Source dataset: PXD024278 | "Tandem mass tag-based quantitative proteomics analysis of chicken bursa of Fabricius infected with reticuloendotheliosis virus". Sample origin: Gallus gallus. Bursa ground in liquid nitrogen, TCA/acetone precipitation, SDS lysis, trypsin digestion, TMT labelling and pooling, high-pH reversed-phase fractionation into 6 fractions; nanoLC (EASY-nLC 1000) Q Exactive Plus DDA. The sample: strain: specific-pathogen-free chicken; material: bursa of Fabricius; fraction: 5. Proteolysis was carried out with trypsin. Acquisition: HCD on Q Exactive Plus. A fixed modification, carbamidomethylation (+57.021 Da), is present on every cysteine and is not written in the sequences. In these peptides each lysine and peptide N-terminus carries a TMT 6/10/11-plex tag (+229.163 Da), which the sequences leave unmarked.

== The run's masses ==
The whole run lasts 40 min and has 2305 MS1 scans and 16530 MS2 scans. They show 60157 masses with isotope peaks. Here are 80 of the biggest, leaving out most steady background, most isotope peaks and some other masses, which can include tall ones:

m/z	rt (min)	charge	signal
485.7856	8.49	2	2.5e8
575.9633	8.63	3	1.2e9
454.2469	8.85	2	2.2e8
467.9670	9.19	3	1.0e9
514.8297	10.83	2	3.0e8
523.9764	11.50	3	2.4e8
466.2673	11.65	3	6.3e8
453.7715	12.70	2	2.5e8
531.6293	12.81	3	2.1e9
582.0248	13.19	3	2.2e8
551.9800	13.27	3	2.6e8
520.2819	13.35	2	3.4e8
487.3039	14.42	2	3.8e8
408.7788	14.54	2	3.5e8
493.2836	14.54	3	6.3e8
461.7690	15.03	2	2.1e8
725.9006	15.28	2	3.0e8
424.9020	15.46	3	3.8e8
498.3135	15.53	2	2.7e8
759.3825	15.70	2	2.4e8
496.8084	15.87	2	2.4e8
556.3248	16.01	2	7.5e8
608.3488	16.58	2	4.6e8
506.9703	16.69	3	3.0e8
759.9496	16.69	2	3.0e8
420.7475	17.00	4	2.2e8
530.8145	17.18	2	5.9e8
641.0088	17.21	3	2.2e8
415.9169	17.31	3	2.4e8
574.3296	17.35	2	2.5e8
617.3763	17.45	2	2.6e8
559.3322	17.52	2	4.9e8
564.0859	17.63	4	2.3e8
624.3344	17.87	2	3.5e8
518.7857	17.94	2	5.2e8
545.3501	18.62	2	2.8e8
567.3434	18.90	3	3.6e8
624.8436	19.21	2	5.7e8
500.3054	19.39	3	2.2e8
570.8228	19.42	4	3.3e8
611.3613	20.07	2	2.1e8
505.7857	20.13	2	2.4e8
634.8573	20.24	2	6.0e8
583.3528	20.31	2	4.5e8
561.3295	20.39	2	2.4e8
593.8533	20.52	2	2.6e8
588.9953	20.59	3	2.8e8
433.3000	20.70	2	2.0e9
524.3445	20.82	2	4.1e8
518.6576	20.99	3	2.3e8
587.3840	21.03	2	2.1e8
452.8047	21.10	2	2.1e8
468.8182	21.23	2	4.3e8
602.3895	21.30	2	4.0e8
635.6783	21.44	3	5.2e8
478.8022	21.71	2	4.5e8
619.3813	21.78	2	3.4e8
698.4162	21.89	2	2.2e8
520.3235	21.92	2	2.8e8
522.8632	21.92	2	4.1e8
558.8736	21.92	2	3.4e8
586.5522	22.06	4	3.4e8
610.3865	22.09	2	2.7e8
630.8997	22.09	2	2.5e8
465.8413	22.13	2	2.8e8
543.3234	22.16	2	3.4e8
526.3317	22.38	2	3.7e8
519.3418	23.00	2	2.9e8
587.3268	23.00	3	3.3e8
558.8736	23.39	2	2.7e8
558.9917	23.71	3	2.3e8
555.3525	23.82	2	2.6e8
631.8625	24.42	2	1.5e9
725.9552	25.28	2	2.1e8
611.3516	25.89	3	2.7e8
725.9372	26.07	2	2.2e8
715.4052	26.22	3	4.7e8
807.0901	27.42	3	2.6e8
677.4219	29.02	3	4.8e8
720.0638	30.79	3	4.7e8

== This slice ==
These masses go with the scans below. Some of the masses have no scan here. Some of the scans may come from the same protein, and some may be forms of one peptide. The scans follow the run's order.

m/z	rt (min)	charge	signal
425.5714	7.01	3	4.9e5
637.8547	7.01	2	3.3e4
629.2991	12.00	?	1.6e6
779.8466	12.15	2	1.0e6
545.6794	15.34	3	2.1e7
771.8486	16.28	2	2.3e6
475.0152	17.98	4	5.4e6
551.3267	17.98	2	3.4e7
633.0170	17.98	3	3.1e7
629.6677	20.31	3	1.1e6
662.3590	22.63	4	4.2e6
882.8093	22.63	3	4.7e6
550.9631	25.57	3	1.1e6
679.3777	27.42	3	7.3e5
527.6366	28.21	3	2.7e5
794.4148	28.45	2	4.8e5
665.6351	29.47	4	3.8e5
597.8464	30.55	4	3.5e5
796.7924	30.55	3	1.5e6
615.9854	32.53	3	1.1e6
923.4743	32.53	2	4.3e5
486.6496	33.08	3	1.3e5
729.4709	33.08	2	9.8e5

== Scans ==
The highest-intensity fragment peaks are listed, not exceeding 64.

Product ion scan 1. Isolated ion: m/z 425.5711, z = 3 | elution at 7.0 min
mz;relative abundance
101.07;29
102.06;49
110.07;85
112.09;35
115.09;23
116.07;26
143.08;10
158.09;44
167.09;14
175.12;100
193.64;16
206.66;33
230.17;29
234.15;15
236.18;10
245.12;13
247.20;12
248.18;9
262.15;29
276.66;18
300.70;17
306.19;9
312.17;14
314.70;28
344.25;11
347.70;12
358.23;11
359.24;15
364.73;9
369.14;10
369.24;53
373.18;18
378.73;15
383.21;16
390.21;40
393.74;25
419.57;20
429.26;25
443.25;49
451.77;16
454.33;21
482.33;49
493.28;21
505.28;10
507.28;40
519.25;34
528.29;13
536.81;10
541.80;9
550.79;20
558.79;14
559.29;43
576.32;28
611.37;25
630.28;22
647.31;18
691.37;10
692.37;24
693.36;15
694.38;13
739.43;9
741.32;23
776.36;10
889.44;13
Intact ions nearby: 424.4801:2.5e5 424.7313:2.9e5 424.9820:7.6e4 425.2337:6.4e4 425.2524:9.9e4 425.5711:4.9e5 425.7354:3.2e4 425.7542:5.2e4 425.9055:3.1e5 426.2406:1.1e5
Best hit: RLEQEQSR
Confidence: confident
Protein: KN motif and ankyrin repeat domains 3 (KANK3, A0A8V1AIP0)
Marked peaks:
101.07 Q immonium
102.06 E immonium
112.09 R-17 immonium
158.09 y1-17
175.12 y1
193.64 b1(2+)
230.17 cleaved tag
245.12 y2-17
262.15 y2
306.19 b3-17(2+)
314.70 b3(2+)
373.18 y3-17
378.73 b4(2+)
390.21 y3
419.57 precursor-18(3+)
443.25 b5(2+)
482.33 b2-17
507.28 b6(2+)
519.25 y4
541.80 b7-18(2+)
611.37 b3-17
630.28 y5-17
647.31 y5
739.43 b4-17
776.36 y6
889.44 y7

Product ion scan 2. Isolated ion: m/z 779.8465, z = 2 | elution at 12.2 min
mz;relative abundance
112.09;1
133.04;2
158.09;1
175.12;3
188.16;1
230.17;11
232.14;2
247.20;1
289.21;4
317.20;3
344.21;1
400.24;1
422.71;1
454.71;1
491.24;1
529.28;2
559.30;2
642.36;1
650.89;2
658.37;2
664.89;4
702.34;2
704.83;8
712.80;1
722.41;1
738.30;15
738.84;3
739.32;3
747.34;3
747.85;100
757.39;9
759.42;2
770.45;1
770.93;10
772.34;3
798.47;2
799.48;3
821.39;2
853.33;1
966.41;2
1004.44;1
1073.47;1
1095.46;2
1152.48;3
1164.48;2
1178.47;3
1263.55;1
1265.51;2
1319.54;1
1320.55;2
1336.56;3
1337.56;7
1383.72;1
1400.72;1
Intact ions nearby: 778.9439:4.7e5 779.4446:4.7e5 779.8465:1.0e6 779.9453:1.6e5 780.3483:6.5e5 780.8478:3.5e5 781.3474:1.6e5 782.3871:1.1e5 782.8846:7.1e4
Best hit: SM(+15.99)ELDSCCVGR
Confidence: probable
Protein: Nuclear receptor coactivator 7 (NCOA7, Q5ZMS4)
Marked peaks:
112.09 R-17 immonium
133.04 C(cam) immonium
158.09 y1-17
175.12 y1
230.17 cleaved tag
232.14 y2
289.21 a1
317.20 b1
400.24 b2-64
491.24 y4
529.28 b3-64
642.36 b4-64
738.30 y6
747.85 precursor-64(2+)
757.39 b5-64
821.39 b5
853.33 y7
966.41 y8
1095.46 y9
1164.48 b8-64
1263.55 b9-64

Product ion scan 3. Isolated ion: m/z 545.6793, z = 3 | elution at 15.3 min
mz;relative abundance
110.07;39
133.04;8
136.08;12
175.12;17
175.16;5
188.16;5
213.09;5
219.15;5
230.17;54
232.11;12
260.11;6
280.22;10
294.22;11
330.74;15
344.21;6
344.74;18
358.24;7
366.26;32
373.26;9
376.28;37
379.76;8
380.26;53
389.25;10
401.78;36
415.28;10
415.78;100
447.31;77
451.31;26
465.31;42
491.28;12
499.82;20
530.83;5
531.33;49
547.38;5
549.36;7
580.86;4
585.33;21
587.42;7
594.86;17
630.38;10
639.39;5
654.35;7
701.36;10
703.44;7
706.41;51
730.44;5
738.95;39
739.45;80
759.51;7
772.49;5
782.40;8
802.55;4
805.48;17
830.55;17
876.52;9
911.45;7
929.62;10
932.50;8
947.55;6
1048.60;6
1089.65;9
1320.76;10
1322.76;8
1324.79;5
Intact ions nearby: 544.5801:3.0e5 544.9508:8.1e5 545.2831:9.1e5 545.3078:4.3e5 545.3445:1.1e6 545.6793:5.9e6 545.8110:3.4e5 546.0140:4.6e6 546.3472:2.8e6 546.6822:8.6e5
Best hit: KTAAVCVAK
Confidence: confident
Protein: AP complex subunit beta (AP2B1, A0A8V1ALB1)
Marked peaks:
133.04 C(cam) immonium
230.17 cleaved tag
232.11 internal VC-28
260.11 internal VC
294.22 b1(2+)
344.74 b2(2+)
376.28 y1
380.26 b3(2+)
415.78 b4(2+)
447.31 y2
465.31 b5(2+)
587.42 b1
594.86 b7(2+)
630.38 b8(2+)
706.41 y4
759.51 b3
802.55 a4
805.48 y5
830.55 b4
876.52 y6
929.62 b5
947.55 y7
1048.60 y8
1089.65 b6

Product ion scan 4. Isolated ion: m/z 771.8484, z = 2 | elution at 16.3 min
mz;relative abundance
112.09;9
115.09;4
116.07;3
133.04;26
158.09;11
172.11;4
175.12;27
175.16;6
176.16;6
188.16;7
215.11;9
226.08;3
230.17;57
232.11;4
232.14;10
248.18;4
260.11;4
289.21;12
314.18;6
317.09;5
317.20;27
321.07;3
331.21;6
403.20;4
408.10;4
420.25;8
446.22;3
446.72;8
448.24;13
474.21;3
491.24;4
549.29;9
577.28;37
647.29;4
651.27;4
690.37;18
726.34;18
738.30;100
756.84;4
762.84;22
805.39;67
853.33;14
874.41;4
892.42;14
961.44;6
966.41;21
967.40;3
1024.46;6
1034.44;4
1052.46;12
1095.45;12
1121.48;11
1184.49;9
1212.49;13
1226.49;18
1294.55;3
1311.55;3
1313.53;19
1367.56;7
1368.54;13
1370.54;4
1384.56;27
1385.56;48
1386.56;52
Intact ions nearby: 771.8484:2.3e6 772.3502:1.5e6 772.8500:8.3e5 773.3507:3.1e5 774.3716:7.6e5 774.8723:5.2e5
Compared with scan 2, the neutral mass is about 16.00 Da lighter. The peaks in common include scan 2's b1, y1, y2, y4, y6, y7, y8 and y9. Moved by the same mass: that scan's b5 to 805.39.
Best hit: SMELDSCCVGR
Confidence: confident
Protein: Nuclear receptor coactivator 7 (NCOA7, Q5ZMS4)
Marked peaks:
112.09 R-17 immonium
133.04 C(cam) immonium
158.09 y1-17
175.12 y1
215.11 y2-17
230.17 cleaved tag
232.11 internal CV-28
232.14 y2
260.11 internal CV
289.21 a1
314.18 y3-17
317.20 b1
321.07 internal CC
331.21 y3
408.10 internal SCC
420.25 a2
448.24 b2
474.21 y4-17
491.24 y4
549.29 a3
577.28 b3
651.27 y5
690.37 b4
738.30 y6
762.84 precursor-18(2+)
805.39 b5
853.33 y7
874.41 b6-18
892.42 b6
966.41 y8
1024.46 a7
1034.44 b7-18
1052.46 b7
1095.45 y9
1184.49 a8
1212.49 b8
1226.49 y10
1311.55 b9

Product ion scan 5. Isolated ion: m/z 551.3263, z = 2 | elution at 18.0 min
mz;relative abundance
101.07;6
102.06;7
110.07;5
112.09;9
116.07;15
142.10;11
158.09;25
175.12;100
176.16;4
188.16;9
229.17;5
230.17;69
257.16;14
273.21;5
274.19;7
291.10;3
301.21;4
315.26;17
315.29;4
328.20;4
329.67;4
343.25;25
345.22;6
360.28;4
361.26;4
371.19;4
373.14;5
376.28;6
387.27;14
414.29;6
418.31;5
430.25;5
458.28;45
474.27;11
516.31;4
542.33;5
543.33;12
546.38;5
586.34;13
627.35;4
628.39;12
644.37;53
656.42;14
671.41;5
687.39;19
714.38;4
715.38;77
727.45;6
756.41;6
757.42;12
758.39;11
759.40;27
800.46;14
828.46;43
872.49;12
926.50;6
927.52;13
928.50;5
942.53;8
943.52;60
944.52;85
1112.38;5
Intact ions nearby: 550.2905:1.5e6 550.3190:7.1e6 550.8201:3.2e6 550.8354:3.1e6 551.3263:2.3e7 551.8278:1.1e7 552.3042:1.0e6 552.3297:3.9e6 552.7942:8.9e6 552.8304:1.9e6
Best hit: LDQEIVR
Confidence: confident
Protein: Tripartite motif containing 39.2, MHCB region (TRIM39.2, A0A8V0XI42)
Marked peaks:
101.07 Q immonium
102.06 E immonium
112.09 R-17 immonium
158.09 y1-17
175.12 y1
230.17 cleaved tag
257.16 y2-17
274.19 y2
315.26 a1
343.25 b1
371.19 y6-18(2+)
373.14 internal DQE
387.27 y3
458.28 b2
516.31 y4
586.34 b3
627.35 y5-17
644.37 y5
687.39 a4
715.38 b4
759.40 y6
800.46 a5
828.46 b5

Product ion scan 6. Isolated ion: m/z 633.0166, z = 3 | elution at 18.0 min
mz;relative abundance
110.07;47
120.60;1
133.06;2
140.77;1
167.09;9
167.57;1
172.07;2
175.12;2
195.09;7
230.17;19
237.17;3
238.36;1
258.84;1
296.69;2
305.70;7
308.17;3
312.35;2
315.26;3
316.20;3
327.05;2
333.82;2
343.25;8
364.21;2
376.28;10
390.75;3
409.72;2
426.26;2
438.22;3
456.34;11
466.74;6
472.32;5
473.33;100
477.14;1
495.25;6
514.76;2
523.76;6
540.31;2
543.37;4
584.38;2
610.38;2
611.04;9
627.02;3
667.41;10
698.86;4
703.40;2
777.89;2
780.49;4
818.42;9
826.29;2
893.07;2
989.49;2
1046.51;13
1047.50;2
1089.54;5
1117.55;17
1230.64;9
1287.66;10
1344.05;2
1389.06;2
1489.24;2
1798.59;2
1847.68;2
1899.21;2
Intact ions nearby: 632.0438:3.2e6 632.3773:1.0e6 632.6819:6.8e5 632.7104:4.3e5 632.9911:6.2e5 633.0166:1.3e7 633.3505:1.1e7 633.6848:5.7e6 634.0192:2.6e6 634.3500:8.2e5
Best hit: IISCDGGGGALGHPK
Confidence: confident
Protein: NADH dehydrogenase [ubiquinone] iron-sulfur protein 6, mitochondrial (NDUFS6, A0A8V0XV78)
Marked peaks:
110.07 H immonium
167.09 internal GH-28
172.07 internal GGG
195.09 internal GH
230.17 cleaved tag
237.17 y2(2+)
305.70 y3(2+)
308.17 internal LGH
315.26 a1
343.25 b1
376.28 y1
390.75 y5(2+)
456.34 b2
473.33 y2
540.31 y10(2+)
543.37 b3
610.38 y3
627.02 precursor-18(3+)
667.41 y4
703.40 b4
777.89 y14(2+)
780.49 y5
818.42 b5
989.49 b8
1046.51 b9
1117.55 b10
1230.64 b11
1287.66 b12

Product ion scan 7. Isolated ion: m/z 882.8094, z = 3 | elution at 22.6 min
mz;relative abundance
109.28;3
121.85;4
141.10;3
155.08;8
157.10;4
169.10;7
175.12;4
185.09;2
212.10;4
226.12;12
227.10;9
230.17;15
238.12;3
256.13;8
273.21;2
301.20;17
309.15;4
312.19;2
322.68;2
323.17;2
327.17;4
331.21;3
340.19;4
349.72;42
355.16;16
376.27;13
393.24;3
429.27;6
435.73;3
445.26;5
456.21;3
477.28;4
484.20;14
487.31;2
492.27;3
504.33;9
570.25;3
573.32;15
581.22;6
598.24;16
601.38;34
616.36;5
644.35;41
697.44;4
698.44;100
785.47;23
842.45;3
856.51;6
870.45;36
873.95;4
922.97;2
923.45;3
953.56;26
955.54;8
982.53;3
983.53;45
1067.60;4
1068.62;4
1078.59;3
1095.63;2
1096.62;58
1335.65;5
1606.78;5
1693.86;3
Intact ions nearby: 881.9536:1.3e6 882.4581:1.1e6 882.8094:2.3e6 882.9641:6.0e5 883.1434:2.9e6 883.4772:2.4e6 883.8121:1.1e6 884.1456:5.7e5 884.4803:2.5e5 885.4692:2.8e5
Best hit: SQQAPEILPGAEENPASPPQK
Confidence: confident
Protein: Tripartite motif containing 39.2, MHCB region (TRIM39.2, A0A8V0XI42)
Marked peaks:
141.10 internal AP-28
155.08 internal PG
157.10 internal SP-28
169.10 internal AP
185.09 internal SP
212.10 internal NP
226.12 internal PQ
227.10 internal PE
230.17 cleaved tag
238.12 internal PAS-18
256.13 internal PAS
301.20 y3(2+)
323.17 internal PPQ
340.19 internal PEI
349.72 y4(2+)
355.16 internal PGAE
376.27 y1
393.24 y5(2+)
445.26 b2
477.28 y7(2+)
484.20 internal PGAEE
487.31 y2-17
504.33 y2
573.32 b3
598.24 internal PGAEEN
601.38 y3
616.36 a4
644.35 b4
698.44 y4
785.47 y5
842.45 a6
856.51 y6
870.45 b6
953.56 y7
955.54 a7
983.53 b7
1067.60 y8
1068.62 a8
1096.62 b8
1693.86 b14

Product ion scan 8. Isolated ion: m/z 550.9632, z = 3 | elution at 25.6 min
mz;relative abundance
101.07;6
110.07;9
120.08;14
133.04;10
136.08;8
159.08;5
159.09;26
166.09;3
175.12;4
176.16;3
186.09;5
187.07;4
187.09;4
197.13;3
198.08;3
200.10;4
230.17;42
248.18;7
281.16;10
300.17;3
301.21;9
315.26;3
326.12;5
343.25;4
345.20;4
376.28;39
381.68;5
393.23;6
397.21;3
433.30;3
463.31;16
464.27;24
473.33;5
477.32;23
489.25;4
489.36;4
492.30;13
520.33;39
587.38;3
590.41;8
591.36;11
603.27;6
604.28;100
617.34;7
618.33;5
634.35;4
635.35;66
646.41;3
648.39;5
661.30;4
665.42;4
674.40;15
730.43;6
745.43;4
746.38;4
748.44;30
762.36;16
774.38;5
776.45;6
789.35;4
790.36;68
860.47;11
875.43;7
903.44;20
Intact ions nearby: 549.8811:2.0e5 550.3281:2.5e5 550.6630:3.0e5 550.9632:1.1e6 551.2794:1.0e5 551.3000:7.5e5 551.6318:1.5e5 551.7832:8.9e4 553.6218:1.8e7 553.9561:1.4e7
Best hit: DGSDWILN(+0.98)GSK
Confidence: probable
Protein: Long-chain specific acyl-CoA dehydrogenase, mitochondrial (RCJMB04_19o8, Q5ZJ93)
Marked peaks:
159.09 W immonium
230.17 cleaved tag
300.17 internal WI
345.20 b1
376.28 y1
463.31 y2
489.25 b3
520.33 y3
604.28 b4
617.34 y4-18
618.33 y4-17
635.35 y4
730.43 y5-18
748.44 y5
762.36 a5
790.36 b5
903.44 b6

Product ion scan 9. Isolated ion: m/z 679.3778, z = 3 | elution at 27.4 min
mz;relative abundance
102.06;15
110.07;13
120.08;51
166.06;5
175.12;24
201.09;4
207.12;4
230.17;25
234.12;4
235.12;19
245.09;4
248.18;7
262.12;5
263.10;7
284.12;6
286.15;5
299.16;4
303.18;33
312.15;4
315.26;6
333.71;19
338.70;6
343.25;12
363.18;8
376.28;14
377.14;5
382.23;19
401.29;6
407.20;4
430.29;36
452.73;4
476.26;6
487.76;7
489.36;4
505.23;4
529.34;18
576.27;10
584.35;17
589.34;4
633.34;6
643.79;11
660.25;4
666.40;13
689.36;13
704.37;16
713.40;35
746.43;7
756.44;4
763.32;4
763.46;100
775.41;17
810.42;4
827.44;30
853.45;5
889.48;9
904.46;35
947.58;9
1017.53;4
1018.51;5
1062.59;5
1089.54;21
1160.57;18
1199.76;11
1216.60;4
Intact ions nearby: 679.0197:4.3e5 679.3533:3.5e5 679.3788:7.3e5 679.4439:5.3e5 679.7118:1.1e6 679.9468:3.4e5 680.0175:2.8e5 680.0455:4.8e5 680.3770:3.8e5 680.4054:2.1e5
Best hit: ISPGENFDAIPHQLLR
Confidence: confident
Protein: DNA helicase MCM8 (MCM8, I0IUP3)
Marked peaks:
102.06 E immonium
110.07 H immonium
120.08 F immonium
175.12 y1
207.12 internal PH-28
230.17 cleaved tag
234.12 internal NF-28
235.12 internal PH
262.12 internal NF
263.10 internal FD
284.12 internal PGE
315.26 a1
333.71 y5(2+)
343.25 b1
363.18 internal PHQ
377.14 internal NFD
382.23 y6(2+)
401.29 y3
430.29 b2
476.26 internal IPHQ
529.34 y4
584.35 b4
589.34 internal PHQLL
666.40 y5
713.40 b5
746.43 y6-17
763.46 y6
810.42 b6-17
827.44 b6
947.58 y8
1089.54 b8
1160.57 b9

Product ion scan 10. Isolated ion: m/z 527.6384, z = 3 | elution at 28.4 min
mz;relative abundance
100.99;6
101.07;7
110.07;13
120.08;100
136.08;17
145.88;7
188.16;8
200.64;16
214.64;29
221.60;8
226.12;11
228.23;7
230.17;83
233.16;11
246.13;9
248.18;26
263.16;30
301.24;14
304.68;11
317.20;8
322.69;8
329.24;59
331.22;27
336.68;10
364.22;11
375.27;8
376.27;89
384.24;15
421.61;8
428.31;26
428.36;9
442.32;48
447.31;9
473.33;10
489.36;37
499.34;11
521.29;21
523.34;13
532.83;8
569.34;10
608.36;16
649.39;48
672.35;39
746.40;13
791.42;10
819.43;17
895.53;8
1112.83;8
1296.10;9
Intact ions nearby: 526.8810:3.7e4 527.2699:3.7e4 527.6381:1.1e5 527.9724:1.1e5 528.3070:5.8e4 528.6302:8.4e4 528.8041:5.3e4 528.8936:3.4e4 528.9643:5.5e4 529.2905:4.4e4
Best hit: TPPM(+15.99)FLCIK
Confidence: confident
Protein: Nuclear receptor coactivator 7 (NCOA7, Q5ZMS4)
Marked peaks:
120.08 F immonium
230.17 cleaved tag
331.22 b1
376.27 y1
489.36 y2
608.36 b4-64
649.39 y3
672.35 b4
819.43 b5

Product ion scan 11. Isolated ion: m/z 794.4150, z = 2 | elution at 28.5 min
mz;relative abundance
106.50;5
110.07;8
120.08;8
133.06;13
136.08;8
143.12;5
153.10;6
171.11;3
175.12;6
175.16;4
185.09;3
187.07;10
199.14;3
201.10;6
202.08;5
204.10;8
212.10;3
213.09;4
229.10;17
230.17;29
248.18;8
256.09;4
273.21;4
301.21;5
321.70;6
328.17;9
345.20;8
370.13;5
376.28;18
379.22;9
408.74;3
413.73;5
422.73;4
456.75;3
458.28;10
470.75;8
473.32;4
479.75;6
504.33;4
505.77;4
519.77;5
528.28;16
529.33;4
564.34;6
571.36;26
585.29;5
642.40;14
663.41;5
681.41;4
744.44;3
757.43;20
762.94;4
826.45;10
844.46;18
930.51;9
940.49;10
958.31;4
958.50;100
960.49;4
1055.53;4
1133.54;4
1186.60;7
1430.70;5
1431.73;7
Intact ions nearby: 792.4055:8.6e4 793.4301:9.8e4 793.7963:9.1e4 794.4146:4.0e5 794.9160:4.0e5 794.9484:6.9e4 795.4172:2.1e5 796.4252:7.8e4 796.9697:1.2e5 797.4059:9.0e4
Best hit: DLIADSNPMVVAN
Confidence: confident
Protein: AP complex subunit beta (AP2B1, A0A8V1ALB1)
Marked peaks:
133.06 y1
143.12 internal VA-28
171.11 internal VA
187.07 y2-17
199.14 internal VV
201.10 internal PM-28
202.08 internal SN
204.10 y2
212.10 internal NP
229.10 internal PM
230.17 cleaved tag
328.17 internal PMV
345.20 b1
458.28 b2
571.36 b3
642.40 b4
757.43 b5
826.45 b6-18
844.46 b6
930.51 a7
940.49 b7-18
958.50 b7
1186.60 b9

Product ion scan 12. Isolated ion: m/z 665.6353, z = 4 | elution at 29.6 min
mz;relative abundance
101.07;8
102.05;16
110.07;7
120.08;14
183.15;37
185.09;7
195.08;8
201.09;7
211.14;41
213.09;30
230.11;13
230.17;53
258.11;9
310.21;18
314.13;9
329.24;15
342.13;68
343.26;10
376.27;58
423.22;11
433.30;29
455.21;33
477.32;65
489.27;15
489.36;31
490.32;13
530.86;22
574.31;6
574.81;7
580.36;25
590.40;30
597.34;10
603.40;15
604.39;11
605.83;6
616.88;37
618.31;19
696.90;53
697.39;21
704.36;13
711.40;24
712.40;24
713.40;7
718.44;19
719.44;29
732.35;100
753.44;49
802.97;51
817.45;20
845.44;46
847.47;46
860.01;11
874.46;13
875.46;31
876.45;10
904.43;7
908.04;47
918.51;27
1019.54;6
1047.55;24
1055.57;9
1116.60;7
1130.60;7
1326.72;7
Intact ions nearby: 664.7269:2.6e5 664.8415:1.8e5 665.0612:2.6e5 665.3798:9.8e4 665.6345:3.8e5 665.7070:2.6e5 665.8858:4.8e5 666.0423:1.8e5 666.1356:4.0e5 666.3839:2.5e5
Best hit: VCENIPIVLCGN(+0.98)KVDIK
Confidence: confident
Protein: GTP-binding nuclear protein Ran (RAN, P42558)
Marked peaks:
102.05 E immonium
230.17 cleaved tag
310.21 internal PIV
329.24 b1
376.27 y1
489.27 b2
489.36 y2
530.86 y5(2+)
604.39 y3
616.88 y7(2+)
618.31 b3
696.90 y8(2+)
704.36 a4
732.35 b4
753.44 y9(2+)
802.97 y10(2+)
845.44 b5
908.04 y12(2+)
1055.57 b7

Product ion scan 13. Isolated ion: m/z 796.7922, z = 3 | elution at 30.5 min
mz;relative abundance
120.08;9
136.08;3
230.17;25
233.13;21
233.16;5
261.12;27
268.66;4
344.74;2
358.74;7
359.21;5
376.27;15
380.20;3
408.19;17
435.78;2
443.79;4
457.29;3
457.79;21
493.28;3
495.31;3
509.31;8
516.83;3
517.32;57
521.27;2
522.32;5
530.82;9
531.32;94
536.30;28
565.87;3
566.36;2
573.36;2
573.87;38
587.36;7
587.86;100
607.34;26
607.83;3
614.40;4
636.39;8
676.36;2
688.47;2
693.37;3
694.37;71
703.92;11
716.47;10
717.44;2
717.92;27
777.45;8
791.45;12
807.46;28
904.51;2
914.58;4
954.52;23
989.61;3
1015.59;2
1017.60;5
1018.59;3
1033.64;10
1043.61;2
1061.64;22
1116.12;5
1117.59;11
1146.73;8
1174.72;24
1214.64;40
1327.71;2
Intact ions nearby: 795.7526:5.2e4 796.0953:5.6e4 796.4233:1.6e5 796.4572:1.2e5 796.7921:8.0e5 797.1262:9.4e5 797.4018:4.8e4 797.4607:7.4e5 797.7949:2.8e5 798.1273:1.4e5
Best hit: EKPTFIPYFISACK
Confidence: confident
Protein: Transcription elongation factor SPT6 (SUPT6H, A0A8V1AIS5)
Marked peaks:
120.08 F immonium
136.08 Y immonium
230.17 cleaved tag
233.13 internal PY-28
261.12 internal PY
268.66 y2(2+)
358.74 b2(2+)
359.21 b1
376.27 y1
408.19 internal PYF
457.79 b4(2+)
521.27 internal FIPY
522.32 b5-18(2+)
531.32 b5(2+)
536.30 y2
587.86 b6(2+)
607.34 y3
607.83 y8(2+)
636.39 b7(2+)
676.36 y4-18
688.47 a2
694.37 y4
716.47 b2
717.92 b8(2+)
791.45 b9(2+)
807.46 y5
954.52 y6
1033.64 a5
1061.64 b5
1117.59 y7
1146.73 a6
1174.72 b6
1214.64 y8

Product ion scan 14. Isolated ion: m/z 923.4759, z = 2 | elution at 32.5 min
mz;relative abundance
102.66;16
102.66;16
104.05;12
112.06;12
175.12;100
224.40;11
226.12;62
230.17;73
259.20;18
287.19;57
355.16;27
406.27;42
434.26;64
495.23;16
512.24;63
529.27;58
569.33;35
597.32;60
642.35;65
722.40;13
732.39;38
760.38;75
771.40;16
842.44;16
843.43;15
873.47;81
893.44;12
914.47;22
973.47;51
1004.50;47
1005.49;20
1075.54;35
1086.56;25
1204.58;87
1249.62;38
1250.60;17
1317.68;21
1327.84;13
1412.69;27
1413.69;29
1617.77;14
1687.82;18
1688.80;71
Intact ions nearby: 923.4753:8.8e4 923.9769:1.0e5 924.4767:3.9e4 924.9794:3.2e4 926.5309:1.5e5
Best hit: GFYYLMAELPQER
Confidence: confident
Protein: Long-chain specific acyl-CoA dehydrogenase, mitochondrial (RCJMB04_19o8, Q5ZJ93)
Marked peaks:
104.05 M immonium
175.12 y1
226.12 internal PQ
230.17 cleaved tag
259.20 a1
287.19 b1
355.16 internal PQE
406.27 a2
434.26 b2
512.24 y4-17
529.27 y4
569.33 a3
597.32 b3
642.35 y5
732.39 a4
760.38 b4
771.40 y6
842.44 y7
873.47 b5
914.47 precursor-18(2+)
973.47 y8
1004.50 b6
1075.54 b7
1086.56 y9
1204.58 b8
1249.62 y10
1317.68 b9
1412.69 y11
1413.69 y11 iso1

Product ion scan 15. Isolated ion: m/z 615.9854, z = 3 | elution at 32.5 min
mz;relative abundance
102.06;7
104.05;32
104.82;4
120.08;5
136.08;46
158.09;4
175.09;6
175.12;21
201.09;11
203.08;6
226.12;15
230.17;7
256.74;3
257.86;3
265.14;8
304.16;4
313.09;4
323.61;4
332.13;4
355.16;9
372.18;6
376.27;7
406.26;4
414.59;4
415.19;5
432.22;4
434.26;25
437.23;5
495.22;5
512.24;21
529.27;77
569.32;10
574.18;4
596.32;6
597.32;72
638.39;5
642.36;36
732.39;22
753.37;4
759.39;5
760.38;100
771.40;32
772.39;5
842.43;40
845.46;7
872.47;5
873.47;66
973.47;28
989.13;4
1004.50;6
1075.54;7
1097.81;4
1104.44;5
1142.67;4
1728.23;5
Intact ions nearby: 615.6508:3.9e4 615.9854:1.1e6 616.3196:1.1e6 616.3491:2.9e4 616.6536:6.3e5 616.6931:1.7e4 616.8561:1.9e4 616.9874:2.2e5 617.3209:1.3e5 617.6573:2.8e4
Same neutral mass as scan 14, in a different charge state and at about the same time. The peaks in common include that scan's b5, b7, y1, y4, y5, y6, y7 and y8.
Best hit: GFYYLMAELPQER
Confidence: confident
Protein: Long-chain specific acyl-CoA dehydrogenase, mitochondrial (RCJMB04_19o8, Q5ZJ93)
Marked peaks:
102.06 E immonium
104.05 M immonium
120.08 F immonium
136.08 Y immonium
158.09 y1-17
175.09 internal MA-28
175.12 y1
201.09 internal AE
203.08 internal MA
226.12 internal PQ
230.17 cleaved tag
265.14 y4(2+)
304.16 y2
332.13 internal MAE
355.16 internal PQE
406.26 a2
415.19 y3-17
432.22 y3
434.26 b2
512.24 y4-17
529.27 y4
569.32 a3
597.32 b3
642.36 y5
732.39 a4
760.38 b4
771.40 y6
842.43 y7
873.47 b5
973.47 y8
1075.54 b7

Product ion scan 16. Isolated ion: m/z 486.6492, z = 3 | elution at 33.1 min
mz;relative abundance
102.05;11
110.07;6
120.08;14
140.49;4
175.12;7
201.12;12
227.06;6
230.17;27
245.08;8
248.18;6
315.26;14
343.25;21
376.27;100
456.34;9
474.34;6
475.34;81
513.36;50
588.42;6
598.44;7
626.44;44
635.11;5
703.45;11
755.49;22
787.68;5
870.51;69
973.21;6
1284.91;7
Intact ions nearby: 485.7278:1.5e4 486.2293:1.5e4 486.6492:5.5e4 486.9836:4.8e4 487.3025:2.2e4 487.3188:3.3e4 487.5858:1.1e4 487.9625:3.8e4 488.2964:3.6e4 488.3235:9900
Best hit: IIGLEDLVK
Confidence: confident
Protein: FGGY carbohydrate kinase domain-containing protein (FGGY, A0A8V1A918)
Marked peaks:
102.05 E immonium
227.06 internal ED-18
230.17 cleaved tag
245.08 internal ED
315.26 a1
343.25 b1
376.27 y1
456.34 b2
475.34 y2
513.36 b3
588.42 y3
598.44 a4
626.44 b4
703.45 y4
755.49 b5
870.51 b6

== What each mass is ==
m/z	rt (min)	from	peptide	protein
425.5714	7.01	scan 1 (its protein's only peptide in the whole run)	RLEQEQSR	KANK3 (rests on one peptide)
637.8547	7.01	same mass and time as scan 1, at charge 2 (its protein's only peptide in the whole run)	RLEQEQSR	KANK3 (rests on one peptide)
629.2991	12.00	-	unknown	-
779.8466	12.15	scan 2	SM(+15.99)ELDSCCVGR	NCOA7
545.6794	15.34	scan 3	KTAAVCVAK	AP2B1
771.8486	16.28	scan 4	SMELDSCCVGR	NCOA7
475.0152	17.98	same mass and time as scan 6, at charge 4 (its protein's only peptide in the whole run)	IISCDGGGGALGHPK	NDUFS6 (rests on one peptide)
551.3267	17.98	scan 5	LDQEIVR	TRIM39.2
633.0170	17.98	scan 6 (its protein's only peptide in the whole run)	IISCDGGGGALGHPK	NDUFS6 (rests on one peptide)
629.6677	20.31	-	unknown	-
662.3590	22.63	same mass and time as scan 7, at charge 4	SQQAPEILPGAEENPASPPQK	TRIM39.2
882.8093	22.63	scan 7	SQQAPEILPGAEENPASPPQK	TRIM39.2
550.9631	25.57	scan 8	DGSDWILN(+0.98)GSK	Long-chain specific acyl-CoA dehydrogenase, mitochondrial (Q5ZJ93)
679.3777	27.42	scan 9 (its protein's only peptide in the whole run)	ISPGENFDAIPHQLLR	MCM8 (rests on one peptide)
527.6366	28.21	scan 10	TPPM(+15.99)FLCIK	NCOA7
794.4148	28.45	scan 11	DLIADSNPMVVAN	AP2B1
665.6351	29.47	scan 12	VCENIPIVLCGN(+0.98)KVDIK	RAN
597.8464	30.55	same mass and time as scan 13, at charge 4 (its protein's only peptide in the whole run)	EKPTFIPYFISACK	SUPT6H (rests on one peptide)
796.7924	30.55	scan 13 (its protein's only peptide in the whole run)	EKPTFIPYFISACK	SUPT6H (rests on one peptide)
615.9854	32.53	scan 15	GFYYLMAELPQER	Long-chain specific acyl-CoA dehydrogenase, mitochondrial (Q5ZJ93)
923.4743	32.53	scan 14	GFYYLMAELPQER	Long-chain specific acyl-CoA dehydrogenase, mitochondrial (Q5ZJ93)
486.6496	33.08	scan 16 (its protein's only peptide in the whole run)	IIGLEDLVK	FGGY (rests on one peptide)
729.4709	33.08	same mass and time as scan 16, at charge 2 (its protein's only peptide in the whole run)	IIGLEDLVK	FGGY (rests on one peptide)

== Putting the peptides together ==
- Scans 2, 4 and 10: 2 peptides of Nuclear receptor coactivator 7 (NCOA7, Q5ZMS4). These scans cover residues 589-599 and 668-676 of its 907 residues.
- Scans 3 and 11: 2 peptides of AP complex subunit beta (AP2B1, A0A8V1ALB1). These scans cover residues 139-147 and 167-179 of its 937 residues.
- Scans 5 and 7: 2 peptides of Tripartite motif containing 39.2, MHCB region (TRIM39.2, A0A8V0XI42). These scans cover residues 204-210 and 262-282 of its 465 residues.
- Scans 8, 14 and 15: 2 peptides of Long-chain specific acyl-CoA dehydrogenase, mitochondrial (RCJMB04_19o8, Q5ZJ93). These scans cover residues 192-202 and 281-293 of its 431 residues.